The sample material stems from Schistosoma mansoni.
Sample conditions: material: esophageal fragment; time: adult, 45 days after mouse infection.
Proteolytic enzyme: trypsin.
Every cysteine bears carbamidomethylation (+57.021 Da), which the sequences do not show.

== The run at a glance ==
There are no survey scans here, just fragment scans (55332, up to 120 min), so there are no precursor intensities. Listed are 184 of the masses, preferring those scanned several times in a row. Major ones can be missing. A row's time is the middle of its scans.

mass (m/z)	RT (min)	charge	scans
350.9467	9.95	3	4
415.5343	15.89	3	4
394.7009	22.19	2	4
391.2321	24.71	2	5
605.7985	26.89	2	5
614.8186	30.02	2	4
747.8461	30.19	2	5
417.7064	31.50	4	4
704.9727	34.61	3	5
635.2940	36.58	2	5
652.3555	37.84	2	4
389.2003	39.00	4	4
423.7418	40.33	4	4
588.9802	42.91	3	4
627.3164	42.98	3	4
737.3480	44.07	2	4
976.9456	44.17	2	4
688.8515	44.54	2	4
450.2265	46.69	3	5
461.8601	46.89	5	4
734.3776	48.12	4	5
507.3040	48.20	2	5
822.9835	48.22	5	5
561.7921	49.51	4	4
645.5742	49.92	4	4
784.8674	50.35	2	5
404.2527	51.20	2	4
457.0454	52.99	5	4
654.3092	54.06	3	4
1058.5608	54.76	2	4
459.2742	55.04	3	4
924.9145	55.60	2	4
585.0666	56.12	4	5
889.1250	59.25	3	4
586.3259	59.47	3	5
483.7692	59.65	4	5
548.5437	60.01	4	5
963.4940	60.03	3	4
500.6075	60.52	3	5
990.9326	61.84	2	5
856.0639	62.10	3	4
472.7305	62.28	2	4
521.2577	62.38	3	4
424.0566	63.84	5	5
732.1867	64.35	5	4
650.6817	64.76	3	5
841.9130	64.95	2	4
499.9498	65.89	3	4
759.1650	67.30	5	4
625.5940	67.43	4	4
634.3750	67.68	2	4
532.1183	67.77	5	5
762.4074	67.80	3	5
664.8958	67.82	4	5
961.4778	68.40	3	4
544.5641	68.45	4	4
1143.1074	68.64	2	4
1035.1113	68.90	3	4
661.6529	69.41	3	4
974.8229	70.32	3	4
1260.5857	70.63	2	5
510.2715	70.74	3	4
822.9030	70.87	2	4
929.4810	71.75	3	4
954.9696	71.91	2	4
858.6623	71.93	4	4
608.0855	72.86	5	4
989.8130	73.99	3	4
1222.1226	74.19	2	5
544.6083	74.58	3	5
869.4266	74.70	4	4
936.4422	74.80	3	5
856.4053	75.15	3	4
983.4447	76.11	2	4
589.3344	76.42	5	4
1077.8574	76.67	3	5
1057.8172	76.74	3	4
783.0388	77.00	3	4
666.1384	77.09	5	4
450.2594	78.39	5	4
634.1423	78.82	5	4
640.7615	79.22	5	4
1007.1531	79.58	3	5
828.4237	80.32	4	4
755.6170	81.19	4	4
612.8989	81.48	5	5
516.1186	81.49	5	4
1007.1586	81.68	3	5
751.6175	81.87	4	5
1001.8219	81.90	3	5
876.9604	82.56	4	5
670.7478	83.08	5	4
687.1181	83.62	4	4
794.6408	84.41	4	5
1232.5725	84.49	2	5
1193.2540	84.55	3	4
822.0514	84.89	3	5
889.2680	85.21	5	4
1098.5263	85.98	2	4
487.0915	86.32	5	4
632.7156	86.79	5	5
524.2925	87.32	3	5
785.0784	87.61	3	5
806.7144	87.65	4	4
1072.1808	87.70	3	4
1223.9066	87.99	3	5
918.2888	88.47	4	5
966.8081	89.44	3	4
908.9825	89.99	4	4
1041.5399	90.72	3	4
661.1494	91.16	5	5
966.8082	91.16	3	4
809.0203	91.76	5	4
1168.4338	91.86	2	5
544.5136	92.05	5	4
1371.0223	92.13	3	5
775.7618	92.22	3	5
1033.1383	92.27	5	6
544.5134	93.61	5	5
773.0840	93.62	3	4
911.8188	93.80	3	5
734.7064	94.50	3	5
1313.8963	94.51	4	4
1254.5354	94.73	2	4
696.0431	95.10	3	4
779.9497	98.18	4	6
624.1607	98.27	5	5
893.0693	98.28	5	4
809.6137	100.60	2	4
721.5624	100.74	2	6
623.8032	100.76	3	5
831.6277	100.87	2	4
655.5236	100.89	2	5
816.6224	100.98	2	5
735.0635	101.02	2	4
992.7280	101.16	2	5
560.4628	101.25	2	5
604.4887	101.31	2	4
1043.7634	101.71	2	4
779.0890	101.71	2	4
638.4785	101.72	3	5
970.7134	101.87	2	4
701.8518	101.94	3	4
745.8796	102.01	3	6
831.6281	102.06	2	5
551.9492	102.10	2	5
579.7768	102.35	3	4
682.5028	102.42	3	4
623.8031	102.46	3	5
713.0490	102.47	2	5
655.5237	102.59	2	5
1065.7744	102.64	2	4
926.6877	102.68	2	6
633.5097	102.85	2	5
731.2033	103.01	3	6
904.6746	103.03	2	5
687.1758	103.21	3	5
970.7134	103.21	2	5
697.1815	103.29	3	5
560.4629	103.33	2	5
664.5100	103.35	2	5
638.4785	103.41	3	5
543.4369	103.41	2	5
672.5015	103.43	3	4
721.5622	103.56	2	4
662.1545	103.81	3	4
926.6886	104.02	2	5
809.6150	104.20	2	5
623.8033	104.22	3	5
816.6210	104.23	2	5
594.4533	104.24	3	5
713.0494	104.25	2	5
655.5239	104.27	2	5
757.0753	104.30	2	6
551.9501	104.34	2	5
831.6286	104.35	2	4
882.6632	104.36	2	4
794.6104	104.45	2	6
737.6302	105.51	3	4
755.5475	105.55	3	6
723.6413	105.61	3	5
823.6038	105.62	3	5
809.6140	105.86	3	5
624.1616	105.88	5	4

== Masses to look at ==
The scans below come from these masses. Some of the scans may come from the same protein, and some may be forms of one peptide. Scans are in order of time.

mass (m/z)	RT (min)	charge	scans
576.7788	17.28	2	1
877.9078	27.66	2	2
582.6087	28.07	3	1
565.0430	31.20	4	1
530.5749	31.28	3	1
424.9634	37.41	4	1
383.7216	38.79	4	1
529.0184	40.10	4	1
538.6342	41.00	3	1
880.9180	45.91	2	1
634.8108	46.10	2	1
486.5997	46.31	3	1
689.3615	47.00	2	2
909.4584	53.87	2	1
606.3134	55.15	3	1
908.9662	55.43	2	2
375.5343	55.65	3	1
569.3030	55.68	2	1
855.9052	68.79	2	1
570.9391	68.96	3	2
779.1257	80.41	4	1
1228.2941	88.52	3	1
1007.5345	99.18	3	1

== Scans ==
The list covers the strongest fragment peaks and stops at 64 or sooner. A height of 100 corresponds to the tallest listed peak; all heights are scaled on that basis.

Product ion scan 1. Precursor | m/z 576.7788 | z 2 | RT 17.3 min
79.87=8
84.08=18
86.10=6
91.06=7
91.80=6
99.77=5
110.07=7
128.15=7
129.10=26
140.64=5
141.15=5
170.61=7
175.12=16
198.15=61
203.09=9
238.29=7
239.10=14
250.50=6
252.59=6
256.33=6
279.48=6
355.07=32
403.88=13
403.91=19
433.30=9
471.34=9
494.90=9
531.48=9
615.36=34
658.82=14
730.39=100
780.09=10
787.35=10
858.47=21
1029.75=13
Top hit: M[+15.9949]M[+15.9949]KDNNLVR (80%)
From: Calcium-transporting ATPase (A0A5K4F3X6), if the peptide is right
Peak labels: 730.39: y6, 615.36: y5, 858.47: y7, 84.08: imm K-NH3, 175.12: y1, 86.10: imm L/I

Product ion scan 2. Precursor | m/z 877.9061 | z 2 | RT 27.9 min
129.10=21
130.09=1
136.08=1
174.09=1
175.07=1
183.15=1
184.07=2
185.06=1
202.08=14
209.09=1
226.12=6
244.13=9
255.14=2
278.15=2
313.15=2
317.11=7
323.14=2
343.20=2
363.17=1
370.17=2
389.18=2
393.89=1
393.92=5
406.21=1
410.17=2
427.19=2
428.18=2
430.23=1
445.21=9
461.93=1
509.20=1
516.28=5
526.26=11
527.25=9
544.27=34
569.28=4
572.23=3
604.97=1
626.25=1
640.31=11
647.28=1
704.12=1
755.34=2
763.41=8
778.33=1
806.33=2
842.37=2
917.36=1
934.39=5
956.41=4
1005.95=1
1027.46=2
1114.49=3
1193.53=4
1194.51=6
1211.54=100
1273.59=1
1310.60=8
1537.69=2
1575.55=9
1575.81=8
Top hit: NSDKVPSANSDAYQMK (99%)
From: Calcium-transporting ATPase (A0A5K4F3X6)
Peak labels: 1211.54: y11, 544.27: b5, 129.10: y1-H2O, 202.08: b2, 526.26: b5-H2O, 640.31: y5, 527.25: b5-NH3, 445.21: b4, 244.13: internal DK, 1310.60: y12, 317.11: b3, 1194.51: y11-NH3, 516.28: a5, 1193.53: y11-H2O, 956.41: y8, 569.28: y4, 572.23: internal PSANSD, 1114.49: y10, 427.19: b4-H2O, 184.07: b2-H2O, 278.15: y2, 389.18: y3-NH3, 428.18: b4-NH3, 370.17: internal PSAN, 842.37: y7, 755.34: y6, 343.20: internal DKV, 1027.46: y9, 174.09: a2, 406.21: y3, 430.23: internal SDKV, 136.08: imm Y, 185.06: b2-NH3, 130.09: y1-NH3, 363.17: internal AYQ

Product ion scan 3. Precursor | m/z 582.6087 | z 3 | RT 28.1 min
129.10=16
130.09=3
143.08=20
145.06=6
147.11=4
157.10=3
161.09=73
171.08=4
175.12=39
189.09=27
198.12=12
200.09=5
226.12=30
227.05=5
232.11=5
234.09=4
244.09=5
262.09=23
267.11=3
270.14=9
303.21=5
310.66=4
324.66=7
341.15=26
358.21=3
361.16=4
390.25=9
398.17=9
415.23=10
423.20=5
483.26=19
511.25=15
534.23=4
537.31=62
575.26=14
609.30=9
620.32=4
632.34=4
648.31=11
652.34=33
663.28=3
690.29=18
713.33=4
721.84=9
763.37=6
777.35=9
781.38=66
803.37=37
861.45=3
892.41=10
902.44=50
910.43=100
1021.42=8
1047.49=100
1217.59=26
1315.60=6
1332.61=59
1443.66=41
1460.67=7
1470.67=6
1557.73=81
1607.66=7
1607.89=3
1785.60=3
Top hit: TSPQDGLHEEDFSKR (99%)
From: Calcium-transporting ATPase (A0A5K4F3X6)
Peak labels: 1047.49: y8, 910.43: y7, 1557.73: y13, 161.09: a2, 781.38: y6, 537.31: y4, 1332.61: y11, 1443.66: y12-NH3, 175.12: y1, 652.34: y5, 226.12: internal PQ, 189.09: b2, 1217.59: y10, 341.15: internal PQD, 511.25: internal PQDGL, 198.12: internal PQ-CO, 648.31: internal PQDGLH, 892.41: y7-H2O, 398.17: internal PQDG, 390.25: y3, 721.84: y12-H2O(2+), 777.35: b14-H2O(2+), 609.30: y10(2+), 1460.67: y12, 763.37: y6-H2O, 1315.60: y11-NH3, 303.21: y2, 423.20: internal DGLH, 244.09: internal QD, 171.08: b2-H2O, 267.11: internal HE

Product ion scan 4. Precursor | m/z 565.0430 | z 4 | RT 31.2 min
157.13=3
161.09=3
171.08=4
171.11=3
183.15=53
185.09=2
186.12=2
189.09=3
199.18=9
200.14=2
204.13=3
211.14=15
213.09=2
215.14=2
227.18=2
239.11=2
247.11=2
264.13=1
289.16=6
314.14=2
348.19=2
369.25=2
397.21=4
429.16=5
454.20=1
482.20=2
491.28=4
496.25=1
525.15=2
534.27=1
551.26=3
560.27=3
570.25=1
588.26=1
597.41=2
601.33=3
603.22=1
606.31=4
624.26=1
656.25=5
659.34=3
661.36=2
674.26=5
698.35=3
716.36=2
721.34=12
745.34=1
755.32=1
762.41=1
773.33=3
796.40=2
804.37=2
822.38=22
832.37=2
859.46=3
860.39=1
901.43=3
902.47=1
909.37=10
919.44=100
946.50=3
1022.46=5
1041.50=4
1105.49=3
Top hit: KNETKDPILLSGTHVM[+15.9949]EGSGK (90%)
From: Calcium-transporting ATPase (A0A5K4F3X6)
Peak labels: 1041.50: y11-CH4SO, 601.33: b5, 946.50: b17-H2O(2+), 1105.49: y11, 698.35: b6-H2O, 560.27: y6-CH4SO, 659.34: y7-CH4SO, 204.13: y2, 348.19: y4, 716.36: b6, 796.40: y8-CH4SO, 186.12: y2-H2O, 860.39: y8, 624.26: y6

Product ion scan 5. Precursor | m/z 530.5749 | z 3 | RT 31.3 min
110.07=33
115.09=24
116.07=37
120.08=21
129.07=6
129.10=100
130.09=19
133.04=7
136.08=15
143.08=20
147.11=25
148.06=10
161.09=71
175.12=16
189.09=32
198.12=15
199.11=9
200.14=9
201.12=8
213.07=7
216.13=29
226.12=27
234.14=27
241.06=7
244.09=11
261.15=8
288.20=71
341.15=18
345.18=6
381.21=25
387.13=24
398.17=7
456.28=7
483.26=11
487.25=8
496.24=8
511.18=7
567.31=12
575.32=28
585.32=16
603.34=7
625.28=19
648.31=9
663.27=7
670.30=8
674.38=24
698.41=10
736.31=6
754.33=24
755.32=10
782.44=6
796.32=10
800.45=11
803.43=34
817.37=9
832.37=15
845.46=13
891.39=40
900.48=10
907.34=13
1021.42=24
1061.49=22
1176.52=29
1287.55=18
Compared with scan 3, the neutral mass is about 156.10 Da lighter. Shared peaks include that scan's b2. Shifted by that mass: that scan's y2 to 147.11 (y1 here), y3 to 234.14 (y2 here), y4 to 381.21 (y3 here), y5 to 496.24 (y4 here), y6 to 625.28 (y5 here).
Top hit: TSPQDGLHEEDFSK (99%)
From: Calcium-transporting ATPase (A0A5K4F3X6)
Peak labels: 129.10: y1-H2O, 161.09: a2, 891.39: y7, 110.07: imm H, 189.09: b2, 216.13: y2-H2O, 1176.52: y10, 234.14: y2, 381.21: y3, 147.11: y1, 754.33: y6, 1061.49: y9, 120.08: imm F, 130.09: y1-NH3, 625.28: y5, 1287.55: y11-NH3, 341.15: internal PQD, 648.31: internal PQDGLH, 496.24: y4, 511.18: internal HEED, 398.17: internal PQDG, 736.31: y6-H2O

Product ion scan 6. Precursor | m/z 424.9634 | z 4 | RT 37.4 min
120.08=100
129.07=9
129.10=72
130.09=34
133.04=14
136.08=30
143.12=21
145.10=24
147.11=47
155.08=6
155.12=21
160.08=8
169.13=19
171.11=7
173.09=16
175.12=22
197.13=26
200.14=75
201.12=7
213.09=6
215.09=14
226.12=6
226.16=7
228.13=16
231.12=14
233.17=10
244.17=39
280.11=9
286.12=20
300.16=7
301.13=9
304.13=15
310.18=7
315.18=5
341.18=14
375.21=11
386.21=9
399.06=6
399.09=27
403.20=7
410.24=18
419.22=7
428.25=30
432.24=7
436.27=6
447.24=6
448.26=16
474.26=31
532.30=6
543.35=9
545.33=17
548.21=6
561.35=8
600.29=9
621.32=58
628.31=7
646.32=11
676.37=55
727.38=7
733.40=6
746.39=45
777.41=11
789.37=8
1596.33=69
Top hit: MTAVQCFIGNKHYK (90%)
From: Calcium-transporting ATPase (A0A5K4F3X6)
Peak labels: 120.08: imm F, 129.10: y1-H2O, 147.11: y1, 746.39: y6, 130.09: y1-NH3, 136.08: imm Y, 286.12: b3-H2O, 304.13: b3, 215.09: b2-H2O, 133.04: imm C(cam), 375.21: a4, 403.20: b4, 310.18: y2, 447.24: y3

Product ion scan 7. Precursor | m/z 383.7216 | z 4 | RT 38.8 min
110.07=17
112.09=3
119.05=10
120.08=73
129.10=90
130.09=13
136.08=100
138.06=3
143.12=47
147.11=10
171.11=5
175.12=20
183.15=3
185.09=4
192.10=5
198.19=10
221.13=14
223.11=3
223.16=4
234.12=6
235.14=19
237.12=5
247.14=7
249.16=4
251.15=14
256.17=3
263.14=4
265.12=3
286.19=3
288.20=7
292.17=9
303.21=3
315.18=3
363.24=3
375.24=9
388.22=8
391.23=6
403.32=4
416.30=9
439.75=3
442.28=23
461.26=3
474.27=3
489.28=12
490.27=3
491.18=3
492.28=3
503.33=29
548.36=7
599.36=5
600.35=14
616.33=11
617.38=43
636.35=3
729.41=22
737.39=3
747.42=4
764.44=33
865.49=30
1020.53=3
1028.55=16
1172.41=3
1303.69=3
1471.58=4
Top hit: LYKVYTFNSIRK (99%)
From: Calcium-transporting ATPase (A0A5K4F3X6)
Peak labels: 136.08: imm Y, 129.10: y1-H2O, 120.08: imm F, 617.38: y5, 764.44: y6, 865.49: y7, 503.33: y4, 235.14: internal VY-CO, 1028.55: y8, 600.35: y5-NH3, 130.09: y1-NH3, 147.11: y1, 416.30: y3, 292.17: internal YK, 388.22: b3-NH3, 391.23: internal YKV, 237.12: internal YT-CO, 599.36: y5-H2O, 249.16: a2, 263.14: internal VY, 747.42: y6-NH3, 492.28: internal KVYT, 286.19: y2-NH3, 112.09: imm R-NH3, 303.21: y2, 265.12: internal YT

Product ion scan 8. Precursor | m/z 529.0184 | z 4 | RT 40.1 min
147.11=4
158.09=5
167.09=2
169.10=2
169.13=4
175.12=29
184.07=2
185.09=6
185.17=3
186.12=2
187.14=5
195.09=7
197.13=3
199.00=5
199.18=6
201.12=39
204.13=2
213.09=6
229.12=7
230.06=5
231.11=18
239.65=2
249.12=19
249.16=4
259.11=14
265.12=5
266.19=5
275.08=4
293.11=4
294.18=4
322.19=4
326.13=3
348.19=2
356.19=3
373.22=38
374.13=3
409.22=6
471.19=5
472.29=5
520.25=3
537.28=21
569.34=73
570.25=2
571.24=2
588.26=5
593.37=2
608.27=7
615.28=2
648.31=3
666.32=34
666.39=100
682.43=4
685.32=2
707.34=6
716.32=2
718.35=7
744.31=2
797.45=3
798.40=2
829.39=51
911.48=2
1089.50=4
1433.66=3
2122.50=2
Top hit: NETKDPILLSGTHVMEGSGK (90%)
From: Calcium-transporting ATPase (A0A5K4F3X6)
Peak labels: 608.27: y6, 707.34: y7, 588.26: b5, 147.11: y1, 1089.50: y11, 798.40: b7, 570.25: b5-H2O, 348.19: y4, 186.12: y2-H2O, 911.48: b8, 204.13: y2, 685.32: b6, 571.24: b5-NH3

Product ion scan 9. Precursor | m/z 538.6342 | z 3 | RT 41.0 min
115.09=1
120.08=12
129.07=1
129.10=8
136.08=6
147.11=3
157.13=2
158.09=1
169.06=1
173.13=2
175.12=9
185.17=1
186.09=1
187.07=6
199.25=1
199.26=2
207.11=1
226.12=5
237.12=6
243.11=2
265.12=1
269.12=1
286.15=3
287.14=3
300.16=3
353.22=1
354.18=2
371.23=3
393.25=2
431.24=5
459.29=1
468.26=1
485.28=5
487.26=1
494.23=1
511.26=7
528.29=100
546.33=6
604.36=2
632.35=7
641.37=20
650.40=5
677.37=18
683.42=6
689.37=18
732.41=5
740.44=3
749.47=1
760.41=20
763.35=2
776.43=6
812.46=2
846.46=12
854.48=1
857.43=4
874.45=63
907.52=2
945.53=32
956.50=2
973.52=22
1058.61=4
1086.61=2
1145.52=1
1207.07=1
Top hit: RINTFGANVIPQQR (99%)
From: Calcium-transporting ATPase (A0A5K4F3X6)
Peak labels: 528.29: y4, 874.45: b8, 945.53: a9, 973.52: b9, 760.41: b7, 641.37: y5, 689.37: b6, 846.46: a8, 120.08: imm F, 175.12: y1, 632.35: b5, 511.26: y4-NH3, 226.12: internal PQ, 732.41: a7, 485.28: b4, 431.24: y3, 857.43: b8-NH3, 1058.61: a10, 286.15: y2-NH3, 740.44: y6, 243.11: internal GAN, 354.18: internal PQQ, 1086.61: b10, 956.50: b9-NH3, 604.36: a5, 186.09: internal AN, 468.26: b4-NH3, 854.48: y7, 158.09: y1-NH3, 129.07: internal GA, 487.26: b9(2+)

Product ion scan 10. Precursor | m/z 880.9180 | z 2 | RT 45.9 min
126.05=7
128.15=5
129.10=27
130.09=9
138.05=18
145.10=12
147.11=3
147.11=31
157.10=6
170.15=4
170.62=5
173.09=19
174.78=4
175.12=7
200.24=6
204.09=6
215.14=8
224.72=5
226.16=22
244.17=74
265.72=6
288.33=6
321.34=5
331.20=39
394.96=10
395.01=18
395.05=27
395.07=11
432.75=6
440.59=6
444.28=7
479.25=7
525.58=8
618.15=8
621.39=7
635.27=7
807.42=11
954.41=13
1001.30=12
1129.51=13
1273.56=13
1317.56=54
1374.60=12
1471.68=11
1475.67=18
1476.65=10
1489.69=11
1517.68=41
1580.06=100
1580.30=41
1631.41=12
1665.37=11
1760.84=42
Top hit: TALTTGSGGADSFEISPK, carrying a sodium ion in place of a proton (+21.982 Da) at an undetermined site (90%)
From: Calcium-transporting ATPase (A0A5K4F3X6)
Peak labels: 244.17: y2, 1317.56: b14, 1760.84: parent, 1517.68: b16, 331.20: y3, 147.11: y1, 129.10: y1-H2O, 226.16: y2-H2O, 173.09: b2, 1475.67: y15, 1129.51: y11, 1273.56: y13, 954.41: b11, 145.10: a2, 807.42: y7, 1489.69: a16, 130.09: y1-NH3, 215.14: internal LT, 444.28: y4

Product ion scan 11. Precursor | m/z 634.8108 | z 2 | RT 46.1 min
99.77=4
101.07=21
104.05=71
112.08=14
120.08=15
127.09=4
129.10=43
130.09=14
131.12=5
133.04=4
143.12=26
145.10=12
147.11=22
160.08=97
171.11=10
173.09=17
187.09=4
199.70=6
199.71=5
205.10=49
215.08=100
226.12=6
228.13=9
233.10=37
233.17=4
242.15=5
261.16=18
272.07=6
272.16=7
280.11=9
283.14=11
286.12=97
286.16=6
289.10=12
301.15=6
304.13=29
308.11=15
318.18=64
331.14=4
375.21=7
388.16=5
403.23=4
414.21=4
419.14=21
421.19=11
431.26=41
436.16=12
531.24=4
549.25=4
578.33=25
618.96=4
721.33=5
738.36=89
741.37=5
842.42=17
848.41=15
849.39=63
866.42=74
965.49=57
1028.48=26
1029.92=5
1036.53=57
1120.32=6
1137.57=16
Compared with scan 6, this peptide measures about 428.22 Da lighter. The peaks in common include scan 6's b3 and y1. Moved by the same mass: scan 6's y6 to 318.18 (y3 here).
Top hit: MTAVQCFIGNK (99%)
From: Calcium-transporting ATPase (A0A5K4F3X6)
Peak labels: 215.08: b2-H2O, 286.12: b3-H2O, 738.36: y6, 866.42: y7, 104.05: imm M, 318.18: y3, 849.39: y7-NH3, 965.49: y8, 1036.53: y9, 205.10: a2, 129.10: y1-H2O, 431.26: y4, 233.10: b2, 304.13: b3, 143.12: internal AV-CO, 578.33: y5, 147.11: y1, 101.07: imm Q, 261.16: y2, 173.09: internal TA, 1137.57: y10, 308.11: internal CF, 120.08: imm F, 130.09: y1-NH3, 289.10: internal QC, 436.16: internal QCF, 145.10: internal TA-CO, 421.19: internal CFI, 171.11: internal AV, 280.11: internal CF-CO, 228.13: internal VQ, 272.16: internal TAV, 301.15: y3-NH3, 388.16: internal VQC, 721.33: y6-NH3, 549.25: internal QCFI, 133.04: imm C(cam)

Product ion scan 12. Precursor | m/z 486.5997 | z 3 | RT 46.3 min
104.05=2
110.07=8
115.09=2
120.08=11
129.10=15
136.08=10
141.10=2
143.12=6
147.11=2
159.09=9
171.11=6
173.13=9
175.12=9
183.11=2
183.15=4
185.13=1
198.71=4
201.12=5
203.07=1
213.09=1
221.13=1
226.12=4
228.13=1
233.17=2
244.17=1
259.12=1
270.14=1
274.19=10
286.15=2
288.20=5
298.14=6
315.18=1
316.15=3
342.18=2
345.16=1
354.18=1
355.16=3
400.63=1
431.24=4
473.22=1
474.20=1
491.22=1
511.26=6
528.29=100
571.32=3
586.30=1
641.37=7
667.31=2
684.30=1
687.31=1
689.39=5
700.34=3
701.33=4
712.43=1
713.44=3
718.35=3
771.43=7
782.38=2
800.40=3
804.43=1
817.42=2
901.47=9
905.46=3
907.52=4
Against scan 9, this peptide measures about 156.10 Da lighter. Recurring here: that scan's y1, y3, y4 and y5. Shifted by that mass: that scan's b8 to 718.35 (b7 here), b9 to 817.42 (b8 here).
Top hit: INTFGANVIPQQR (99%)
From: Calcium-transporting ATPase (A0A5K4F3X6)
Peak labels: 528.29: y4, 120.08: imm F, 175.12: y1, 641.37: y5, 511.26: y4-NH3, 701.33: b7-NH3, 226.12: internal PQ, 431.24: y3, 718.35: b7, 700.34: b7-H2O, 800.40: b8-NH3, 817.42: b8, 342.18: internal GANV, 286.15: y2-NH3, 228.13: b2, 354.18: internal PQQ, 586.30: b6-H2O

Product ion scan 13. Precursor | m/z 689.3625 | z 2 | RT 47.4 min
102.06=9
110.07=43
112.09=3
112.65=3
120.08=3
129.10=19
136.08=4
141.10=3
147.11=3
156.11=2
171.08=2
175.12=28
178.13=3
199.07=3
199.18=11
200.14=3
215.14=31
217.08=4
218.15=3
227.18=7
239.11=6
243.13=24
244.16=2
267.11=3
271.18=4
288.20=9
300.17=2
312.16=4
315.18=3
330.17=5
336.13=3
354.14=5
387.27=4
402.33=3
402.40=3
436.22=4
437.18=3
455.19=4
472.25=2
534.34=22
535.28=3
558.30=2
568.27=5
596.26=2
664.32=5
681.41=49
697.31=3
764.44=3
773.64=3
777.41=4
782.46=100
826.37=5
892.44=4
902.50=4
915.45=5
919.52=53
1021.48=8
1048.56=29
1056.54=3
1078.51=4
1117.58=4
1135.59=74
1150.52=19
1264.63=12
Top hit: IESEHTFFVIR (99%)
From: Calcium-transporting ATPase (A0A5K4F3X6)
Peak labels: 782.46: y6, 1135.59: y9, 919.52: y7, 681.41: y5, 110.07: imm H, 215.14: a2, 1048.56: y8, 175.12: y1, 243.13: b2, 534.34: y4, 1264.63: y10, 288.20: y2, 102.06: imm E, 239.11: internal HT, 354.14: internal SEH, 568.27: a5, 330.17: b3, 826.37: b7-H2O, 455.19: internal SEHT, 1117.58: y9-H2O, 387.27: y3, 217.08: internal ES, 312.16: b3-H2O, 902.50: y7-NH3, 271.18: y2-NH3, 336.13: internal SEH-H2O, 267.11: internal EH, 697.31: b6, 120.08: imm F, 764.44: y6-H2O, 112.09: imm R-NH3, 199.07: internal ES-H2O, 596.26: b5

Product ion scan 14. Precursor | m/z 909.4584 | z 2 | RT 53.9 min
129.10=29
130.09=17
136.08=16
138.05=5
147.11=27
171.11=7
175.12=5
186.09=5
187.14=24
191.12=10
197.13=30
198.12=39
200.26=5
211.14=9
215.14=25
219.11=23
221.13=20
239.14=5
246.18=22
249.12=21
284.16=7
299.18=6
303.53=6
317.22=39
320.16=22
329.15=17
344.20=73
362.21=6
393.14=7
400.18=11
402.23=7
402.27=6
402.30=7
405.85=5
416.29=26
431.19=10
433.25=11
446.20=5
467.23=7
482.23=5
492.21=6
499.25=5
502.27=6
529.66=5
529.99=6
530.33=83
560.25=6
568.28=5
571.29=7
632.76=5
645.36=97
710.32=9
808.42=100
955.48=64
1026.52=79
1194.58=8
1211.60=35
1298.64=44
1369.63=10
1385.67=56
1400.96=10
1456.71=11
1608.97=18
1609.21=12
Top hit: LTFASSGQAFYN[+0.9840]NVAVK (95%)
From: F-ATPase delta subunit (C4QJA1)
Peak labels: 808.42: y7, 645.36: y6, 530.33: y5, 1026.52: y9, 344.20: b3-H2O, 955.48: y8, 1385.67: y13, 1298.64: y12, 317.22: y3, 1211.60: y11, 197.13: b2-H2O, 129.10: y1-H2O, 147.11: y1, 416.29: y4, 215.14: b2, 187.14: a2, 219.11: internal FA, 246.18: y2, 320.16: internal TFA, 249.12: internal TF, 221.13: internal TF-CO, 130.09: y1-NH3, 329.15: internal N[+0.9840]NV, 136.08: imm Y, 433.25: b4, 1456.71: y14, 400.18: internal N[+0.9840]NVA, 191.12: internal FA-CO, 1194.58: y11-NH3, 393.14: internal YN[+0.9840]N, 171.11: internal VA, 362.21: b3, 492.21: internal YN[+0.9840]NV, 502.27: b5-H2O, 186.09: internal GQ

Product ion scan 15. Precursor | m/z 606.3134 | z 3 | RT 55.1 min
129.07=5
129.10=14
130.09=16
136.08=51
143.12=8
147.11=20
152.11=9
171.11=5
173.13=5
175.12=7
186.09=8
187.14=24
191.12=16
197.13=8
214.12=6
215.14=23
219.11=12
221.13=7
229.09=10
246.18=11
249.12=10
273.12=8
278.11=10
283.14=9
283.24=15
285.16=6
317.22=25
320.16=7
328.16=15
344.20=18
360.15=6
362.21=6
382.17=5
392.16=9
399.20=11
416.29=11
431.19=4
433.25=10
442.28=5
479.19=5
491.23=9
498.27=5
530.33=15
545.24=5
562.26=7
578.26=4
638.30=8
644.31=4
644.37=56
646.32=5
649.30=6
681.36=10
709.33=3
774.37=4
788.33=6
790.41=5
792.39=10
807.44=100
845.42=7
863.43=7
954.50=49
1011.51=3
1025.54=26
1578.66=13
Against scan 14, the neutral mass is about 0.98 Da lighter. Recurring here: scan 14's b2, b3, b4, y1, y2, y3, y4 and y5. Moved by the same mass: that scan's y6 to 644.37, y7 to 807.44, y8 to 954.50, y9 to 1025.54.
Top hit: LTFASSGQAFYNNVAVK (99%)
From: F-ATPase delta subunit (C4QJA1)
Peak labels: 807.44: y7, 644.37: y6, 136.08: imm Y, 954.50: y8, 1025.54: y9, 317.22: y3, 187.14: a2, 215.14: b2, 147.11: y1, 344.20: b3-H2O, 191.12: internal FA-CO, 130.09: y1-NH3, 328.16: internal NNV, 530.33: y5, 129.10: y1-H2O, 219.11: internal FA, 416.29: y4, 246.18: y2, 399.20: internal NNVA, 229.09: internal NN, 792.39: b8, 433.25: b4, 249.12: internal TF, 278.11: internal YN, 392.16: internal YNN, 491.23: internal YNNV, 186.09: internal GQ, 273.12: internal SGQ, 143.12: internal VA-CO, 197.13: b2-H2O, 845.42: b9-H2O, 863.43: b9, 221.13: internal TF-CO, 320.16: internal TFA, 362.21: b3, 360.15: internal SSGQ, 214.12: internal NV, 285.16: internal NVA, 171.11: internal VA, 790.41: y7-NH3, 646.32: b7-H2O, 774.37: b8-H2O

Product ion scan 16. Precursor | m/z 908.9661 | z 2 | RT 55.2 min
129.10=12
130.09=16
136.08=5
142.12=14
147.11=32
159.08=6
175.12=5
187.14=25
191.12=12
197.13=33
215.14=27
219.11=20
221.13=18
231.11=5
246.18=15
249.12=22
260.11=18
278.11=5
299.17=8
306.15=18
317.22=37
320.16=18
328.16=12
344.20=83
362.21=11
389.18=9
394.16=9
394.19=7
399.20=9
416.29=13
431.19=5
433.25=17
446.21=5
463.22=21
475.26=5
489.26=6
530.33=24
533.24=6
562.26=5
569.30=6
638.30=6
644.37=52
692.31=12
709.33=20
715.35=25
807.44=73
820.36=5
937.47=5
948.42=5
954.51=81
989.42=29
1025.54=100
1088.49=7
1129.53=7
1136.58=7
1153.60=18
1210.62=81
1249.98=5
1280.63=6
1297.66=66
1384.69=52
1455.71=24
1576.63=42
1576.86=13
The same neutral mass as scan 15, in a different charge state and at about the same time. Recurring here: that scan's y2, y3, y4, y5, y6, y7, y8 and y9.
Top hit: LTFASSGQAFYNNVAVK (99%)
From: F-ATPase delta subunit (C4QJA1)
Peak labels: 1025.54: y9, 344.20: b3-H2O, 1210.62: y11, 954.51: y8, 807.44: y7, 1297.66: y12, 1384.69: y13, 644.37: y6, 317.22: y3, 197.13: b2-H2O, 147.11: y1, 215.14: b2, 187.14: a2, 530.33: y5, 1455.71: y14, 249.12: internal TF, 219.11: internal FA, 320.16: internal TFA, 221.13: internal TF-CO, 306.15: internal FAS, 1153.60: y10, 433.25: b4, 130.09: y1-NH3, 246.18: y2, 416.29: y4, 129.10: y1-H2O, 328.16: internal NNV, 191.12: internal FA-CO, 362.21: b3, 399.20: internal NNVA, 1136.58: y10-NH3, 1280.63: y12-NH3, 159.08: internal AS, 136.08: imm Y, 278.11: internal YN, 937.47: y8-NH3, 231.11: internal TF-H2O

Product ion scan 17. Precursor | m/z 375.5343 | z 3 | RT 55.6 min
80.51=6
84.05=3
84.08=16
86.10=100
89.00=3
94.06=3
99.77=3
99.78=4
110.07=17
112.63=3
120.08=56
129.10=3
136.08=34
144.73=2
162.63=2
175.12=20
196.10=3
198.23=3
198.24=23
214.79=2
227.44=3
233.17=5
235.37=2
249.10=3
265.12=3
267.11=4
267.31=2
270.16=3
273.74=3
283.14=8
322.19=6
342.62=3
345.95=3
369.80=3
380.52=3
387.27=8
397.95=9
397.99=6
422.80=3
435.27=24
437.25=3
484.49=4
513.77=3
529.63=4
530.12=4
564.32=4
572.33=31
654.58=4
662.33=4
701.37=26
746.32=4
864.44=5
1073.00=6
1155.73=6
Top hit: LFYEHLFR (99%)
From: Putative neuronal calcium sensor (G4V5N3)
Peak labels: 86.10: imm L/I, 120.08: imm F, 136.08: imm Y, 572.33: y4, 701.37: y5, 435.27: y3, 175.12: y1, 110.07: imm H, 322.19: y2, 233.17: a2, 864.44: y6, 267.11: internal EH, 84.05: imm E-H2O, 249.10: internal EH-H2O

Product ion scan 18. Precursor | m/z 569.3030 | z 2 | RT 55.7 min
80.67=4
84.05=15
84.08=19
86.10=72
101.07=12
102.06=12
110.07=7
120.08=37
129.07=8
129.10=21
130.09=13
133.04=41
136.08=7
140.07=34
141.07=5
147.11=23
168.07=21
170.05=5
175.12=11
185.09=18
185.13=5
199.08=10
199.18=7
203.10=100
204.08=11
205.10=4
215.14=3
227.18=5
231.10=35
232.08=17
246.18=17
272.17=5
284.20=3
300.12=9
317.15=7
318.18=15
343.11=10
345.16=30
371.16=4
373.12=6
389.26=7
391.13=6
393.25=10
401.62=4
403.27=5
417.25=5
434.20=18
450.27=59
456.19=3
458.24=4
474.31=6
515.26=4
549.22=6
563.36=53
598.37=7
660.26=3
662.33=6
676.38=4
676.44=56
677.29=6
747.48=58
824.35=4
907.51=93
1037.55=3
Top hit: TECALLGFVK (99%)
From: Calcium-transporting ATPase (A0A5K4F3X6)
Peak labels: 203.10: a2, 907.51: y8, 86.10: imm L/I, 450.27: y4, 747.48: y7, 676.44: y6, 563.36: y5, 133.04: imm C(cam), 120.08: imm F, 231.10: b2, 345.16: internal CAL, 147.11: y1, 129.10: y1-H2O, 84.08: imm K-NH3, 246.18: y2, 232.08: internal CA, 84.05: imm E-H2O, 318.18: internal LGF, 130.09: y1-NH3, 102.06: imm E, 204.08: internal CA-CO, 393.25: y3, 199.18: internal LL-CO, 391.13: b3, 373.12: b3-H2O, 227.18: internal LL, 417.25: internal LGFV, 185.13: internal AL, 205.10: internal GF, 458.24: internal CALL, 284.20: internal LLG

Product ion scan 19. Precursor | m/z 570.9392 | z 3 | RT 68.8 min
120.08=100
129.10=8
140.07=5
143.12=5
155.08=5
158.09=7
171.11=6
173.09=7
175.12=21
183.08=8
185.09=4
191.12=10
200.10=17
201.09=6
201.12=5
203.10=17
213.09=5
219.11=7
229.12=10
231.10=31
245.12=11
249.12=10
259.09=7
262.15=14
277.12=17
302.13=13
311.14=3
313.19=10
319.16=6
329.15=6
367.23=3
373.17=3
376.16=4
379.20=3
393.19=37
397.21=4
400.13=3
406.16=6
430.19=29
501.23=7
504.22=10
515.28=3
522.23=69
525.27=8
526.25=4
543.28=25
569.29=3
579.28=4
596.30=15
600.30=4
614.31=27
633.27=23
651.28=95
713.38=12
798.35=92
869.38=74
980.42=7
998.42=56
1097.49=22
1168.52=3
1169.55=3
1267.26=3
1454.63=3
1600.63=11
Top hit: TEAQIAVEAFEEMSR (99%)
From: F-ATPase delta subunit (C4QJA1)
Peak labels: 120.08: imm F, 651.28: y5, 798.35: y6, 869.38: y7, 522.23: y4, 998.42: y8, 393.19: y3, 231.10: b2, 430.19: b4, 614.31: b6, 543.28: b5, 633.27: y5-H2O, 1097.49: y9, 175.12: y1, 203.10: a2, 200.10: internal AQ, 277.12: internal FE, 596.30: b6-H2O, 262.15: y2, 302.13: b3, 713.38: b7, 245.12: y2-NH3, 504.22: y4-H2O, 313.19: internal AQI, 249.12: internal FE-CO, 229.12: internal VE, 191.12: internal AF-CO, 183.08: internal EA-H2O, 525.27: b5-H2O, 158.09: y1-NH3, 980.42: y8-H2O, 219.11: internal AF, 259.09: internal EE, 173.09: internal EA-CO, 406.16: internal FEE, 201.09: internal EA, 329.15: internal EAQ, 171.11: internal AV, 213.09: b2-H2O, 143.12: internal AV-CO, 201.12: internal VE-CO, 376.16: y3-NH3, 526.25: b5-NH3, 515.28: a5, 311.14: internal EAQ-H2O, 1168.52: y10

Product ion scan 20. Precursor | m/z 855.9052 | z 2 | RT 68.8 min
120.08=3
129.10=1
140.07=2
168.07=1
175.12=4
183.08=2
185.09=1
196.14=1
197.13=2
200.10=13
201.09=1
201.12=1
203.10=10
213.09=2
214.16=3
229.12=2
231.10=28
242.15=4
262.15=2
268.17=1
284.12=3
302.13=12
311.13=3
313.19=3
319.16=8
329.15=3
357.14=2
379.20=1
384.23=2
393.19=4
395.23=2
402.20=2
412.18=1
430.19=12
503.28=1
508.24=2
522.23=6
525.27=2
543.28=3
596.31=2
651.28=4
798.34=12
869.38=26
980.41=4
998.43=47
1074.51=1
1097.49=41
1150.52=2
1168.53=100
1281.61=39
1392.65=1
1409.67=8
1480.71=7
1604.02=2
The same neutral mass as scan 19, in a different charge state and at about the same time. The peaks in common include that scan's y3, y4, y5, y6, y7, y8, y9 and y10.
Top hit: TEAQIAVEAFEEMSR (99%)
From: F-ATPase delta subunit (C4QJA1)
Peak labels: 1168.53: y10, 998.43: y8, 1097.49: y9, 1281.61: y11, 231.10: b2, 869.38: y7, 200.10: internal AQ, 430.19: b4, 302.13: b3, 798.34: y6, 203.10: a2, 1409.67: y12, 1480.71: y13, 522.23: y4, 980.41: y8-H2O, 242.15: internal QI, 393.19: y3, 175.12: y1, 651.28: y5, 313.19: internal AQI, 311.13: internal EAQ-H2O, 329.15: internal EAQ, 214.16: internal QI-CO, 543.28: b5, 120.08: imm F, 284.12: b3-H2O, 183.08: internal EA-H2O, 262.15: y2, 596.31: b6-H2O, 1150.52: y10-H2O, 229.12: internal VE, 525.27: b5-H2O, 402.20: a4, 384.23: internal AQIA, 213.09: b2-H2O, 412.18: b4-H2O, 201.12: internal VE-CO, 201.09: internal EA, 1392.65: y12-NH3

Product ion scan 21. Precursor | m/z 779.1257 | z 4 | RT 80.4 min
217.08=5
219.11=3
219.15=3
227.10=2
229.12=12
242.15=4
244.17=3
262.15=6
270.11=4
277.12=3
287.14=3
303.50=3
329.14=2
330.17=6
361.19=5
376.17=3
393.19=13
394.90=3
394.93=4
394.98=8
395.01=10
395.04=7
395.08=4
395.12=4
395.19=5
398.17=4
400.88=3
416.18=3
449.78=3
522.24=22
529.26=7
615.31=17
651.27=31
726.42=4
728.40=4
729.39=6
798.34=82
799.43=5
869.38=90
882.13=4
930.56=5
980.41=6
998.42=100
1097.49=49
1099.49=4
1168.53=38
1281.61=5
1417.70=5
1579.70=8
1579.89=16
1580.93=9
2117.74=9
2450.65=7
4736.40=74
Compared with scan 20, this peptide measures about 1402.68 Da heavier. Recurring here: that scan's y4, y5, y6, y7, y8, y9, y10 and y11.
Top hit: AQSELSSATTELGKTEAQIAVEAFEEMSR (90%)
From: F-ATPase delta subunit (C4QJA1)
Peak labels: 998.42: y8, 869.38: y7, 798.34: y6, 1097.49: y9, 1168.53: y10, 651.27: y5, 522.24: y4, 393.19: y3, 229.12: internal VE, 529.26: b5, 330.17: internal SEL, 980.41: y8-H2O, 262.15: y2, 217.08: internal SE, 1281.61: y11, 398.17: b4-H2O, 270.11: b3-NH3, 242.15: internal QI, 219.11: internal AF, 287.14: b3, 416.18: b4, 277.12: internal FE, 376.17: y3-NH3, 329.14: internal EAQ

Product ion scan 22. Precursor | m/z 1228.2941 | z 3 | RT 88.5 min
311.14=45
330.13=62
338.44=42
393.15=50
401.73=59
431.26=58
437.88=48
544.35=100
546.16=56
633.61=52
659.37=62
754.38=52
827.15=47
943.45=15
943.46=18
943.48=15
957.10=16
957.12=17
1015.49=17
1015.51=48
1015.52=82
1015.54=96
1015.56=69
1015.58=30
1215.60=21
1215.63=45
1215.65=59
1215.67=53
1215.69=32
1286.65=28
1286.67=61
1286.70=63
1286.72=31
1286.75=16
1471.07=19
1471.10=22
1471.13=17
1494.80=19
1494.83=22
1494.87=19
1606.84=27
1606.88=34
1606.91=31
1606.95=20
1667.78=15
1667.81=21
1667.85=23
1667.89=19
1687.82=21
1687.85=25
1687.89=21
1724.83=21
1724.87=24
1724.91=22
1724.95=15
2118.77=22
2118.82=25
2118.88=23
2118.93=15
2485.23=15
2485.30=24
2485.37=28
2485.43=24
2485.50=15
Top hit: YFVSSGIVTVNSDSSIQVLAEEAASLDQLDLNAVK (60%)
From: F-ATPase delta subunit (C4QJA1), if the peptide is right
Peak labels: 544.35: y5, 1015.54: y9, 1286.70: y12, 330.13: internal AEE, 659.37: y6, 1215.65: y11, 431.26: y4, 754.38: b7, 311.14: b2

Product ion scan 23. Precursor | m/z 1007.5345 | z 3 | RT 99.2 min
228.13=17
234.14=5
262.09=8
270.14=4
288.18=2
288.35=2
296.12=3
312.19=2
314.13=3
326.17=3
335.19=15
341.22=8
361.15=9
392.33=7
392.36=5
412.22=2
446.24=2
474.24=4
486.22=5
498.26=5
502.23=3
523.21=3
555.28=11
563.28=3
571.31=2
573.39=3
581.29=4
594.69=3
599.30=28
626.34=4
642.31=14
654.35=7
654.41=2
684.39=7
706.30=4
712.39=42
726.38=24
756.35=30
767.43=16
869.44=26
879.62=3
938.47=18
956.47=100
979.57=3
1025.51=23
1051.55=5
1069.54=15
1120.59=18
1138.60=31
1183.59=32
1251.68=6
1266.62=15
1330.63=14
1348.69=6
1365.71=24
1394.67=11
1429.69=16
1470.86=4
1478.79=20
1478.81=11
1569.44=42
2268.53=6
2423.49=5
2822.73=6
Top hit: IPTASELPESIINLIVM[+15.9949]NISINSGYTSK (99%)
From: Calcium-transporting ATPase (A0A5K4F3X6)
Peak labels: 956.47: y9, 712.39: b7, 1183.59: y11, 1138.60: b11, 756.35: y7, 599.30: b6, 869.44: y8, 1365.71: b13, 1025.51: b10, 1478.79: y14-CH4SO, 1120.59: b11-H2O, 228.13: internal IN, 1429.69: y13, 1069.54: y10, 335.19: y3, 1330.63: y12, 642.31: y6, 555.28: y5, 1478.81: b14, 361.15: internal VM[+15.9949]N, 262.09: internal M[+15.9949]N, 341.22: internal IIN, 654.35: internal PESIIN, 684.39: a7, 1348.69: b13-NH3, 1251.68: b12, 1051.55: y10-H2O, 486.22: internal PTASE, 234.14: y2, 498.26: y4, 474.24: internal IVM[+15.9949]N, 581.29: b6-H2O, 270.14: internal PTA, 296.12: internal PES-H2O, 314.13: internal PES, 312.19: b3

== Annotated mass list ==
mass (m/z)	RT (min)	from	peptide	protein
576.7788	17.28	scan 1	M[+15.9949]M[+15.9949]KDNNLVR (uncertain)	Calcium-transporting ATPase (A0A5K4F3X6), if the peptide is right
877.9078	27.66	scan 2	NSDKVPSANSDAYQMK	Calcium-transporting ATPase (A0A5K4F3X6)
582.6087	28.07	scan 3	TSPQDGLHEEDFSKR	Calcium-transporting ATPase (A0A5K4F3X6)
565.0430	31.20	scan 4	KNETKDPILLSGTHVM[+15.9949]EGSGK	Calcium-transporting ATPase (A0A5K4F3X6)
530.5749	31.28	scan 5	TSPQDGLHEEDFSK	Calcium-transporting ATPase (A0A5K4F3X6)
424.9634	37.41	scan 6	MTAVQCFIGNKHYK	Calcium-transporting ATPase (A0A5K4F3X6)
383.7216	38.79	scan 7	LYKVYTFNSIRK	Calcium-transporting ATPase (A0A5K4F3X6)
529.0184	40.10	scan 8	NETKDPILLSGTHVMEGSGK	Calcium-transporting ATPase (A0A5K4F3X6)
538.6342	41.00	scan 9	RINTFGANVIPQQR	Calcium-transporting ATPase (A0A5K4F3X6)
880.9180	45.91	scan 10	TALTTGSGGADSFEISPK + a sodium ion in place of a proton (+21.982 Da) (site open)	Calcium-transporting ATPase (A0A5K4F3X6)
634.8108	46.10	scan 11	MTAVQCFIGNK	Calcium-transporting ATPase (A0A5K4F3X6)
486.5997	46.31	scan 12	INTFGANVIPQQR	Calcium-transporting ATPase (A0A5K4F3X6)
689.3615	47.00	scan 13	IESEHTFFVIR	Calcium-transporting ATPase (A0A5K4F3X6)
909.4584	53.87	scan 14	LTFASSGQAFYN[+0.9840]NVAVK	F-ATPase delta subunit (C4QJA1)
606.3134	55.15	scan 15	LTFASSGQAFYNNVAVK	F-ATPase delta subunit (C4QJA1)
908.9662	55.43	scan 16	LTFASSGQAFYNNVAVK	F-ATPase delta subunit (C4QJA1)
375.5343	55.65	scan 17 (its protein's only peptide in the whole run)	LFYEHLFR	Putative neuronal calcium sensor (G4V5N3) (rests on one peptide)
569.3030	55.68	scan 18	TECALLGFVK	Calcium-transporting ATPase (A0A5K4F3X6)
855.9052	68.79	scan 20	TEAQIAVEAFEEMSR	F-ATPase delta subunit (C4QJA1)
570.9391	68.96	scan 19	TEAQIAVEAFEEMSR	F-ATPase delta subunit (C4QJA1)
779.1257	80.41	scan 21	AQSELSSATTELGKTEAQIAVEAFEEMSR	F-ATPase delta subunit (C4QJA1)
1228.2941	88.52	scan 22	YFVSSGIVTVNSDSSIQVLAEEAASLDQLDLNAVK (uncertain)	F-ATPase delta subunit (C4QJA1), if the peptide is right
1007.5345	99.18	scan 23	IPTASELPESIINLIVM[+15.9949]NISINSGYTSK	Calcium-transporting ATPase (A0A5K4F3X6)

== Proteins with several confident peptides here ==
- Scans 2, 3, 4, 5, 6, 7, 8, 9, 10, 11, 12, 13, 18 and 23: 14 peptides of Calcium-transporting ATPase (A0A5K4F3X6). These scans cover residues 10-27, 60-87, 173-183, 237-257, 308-323, 472-485, 487-514, 532-541 and 559-570 of its 1186 residues. Scan 1 may belong here too.
- Scans 14, 15, 16, 19, 20 and 21: 3 peptides of F-ATPase delta subunit (C4QJA1). These scans cover residues 30-46 and 127-155 of its 161 residues. Scan 22 may belong here too.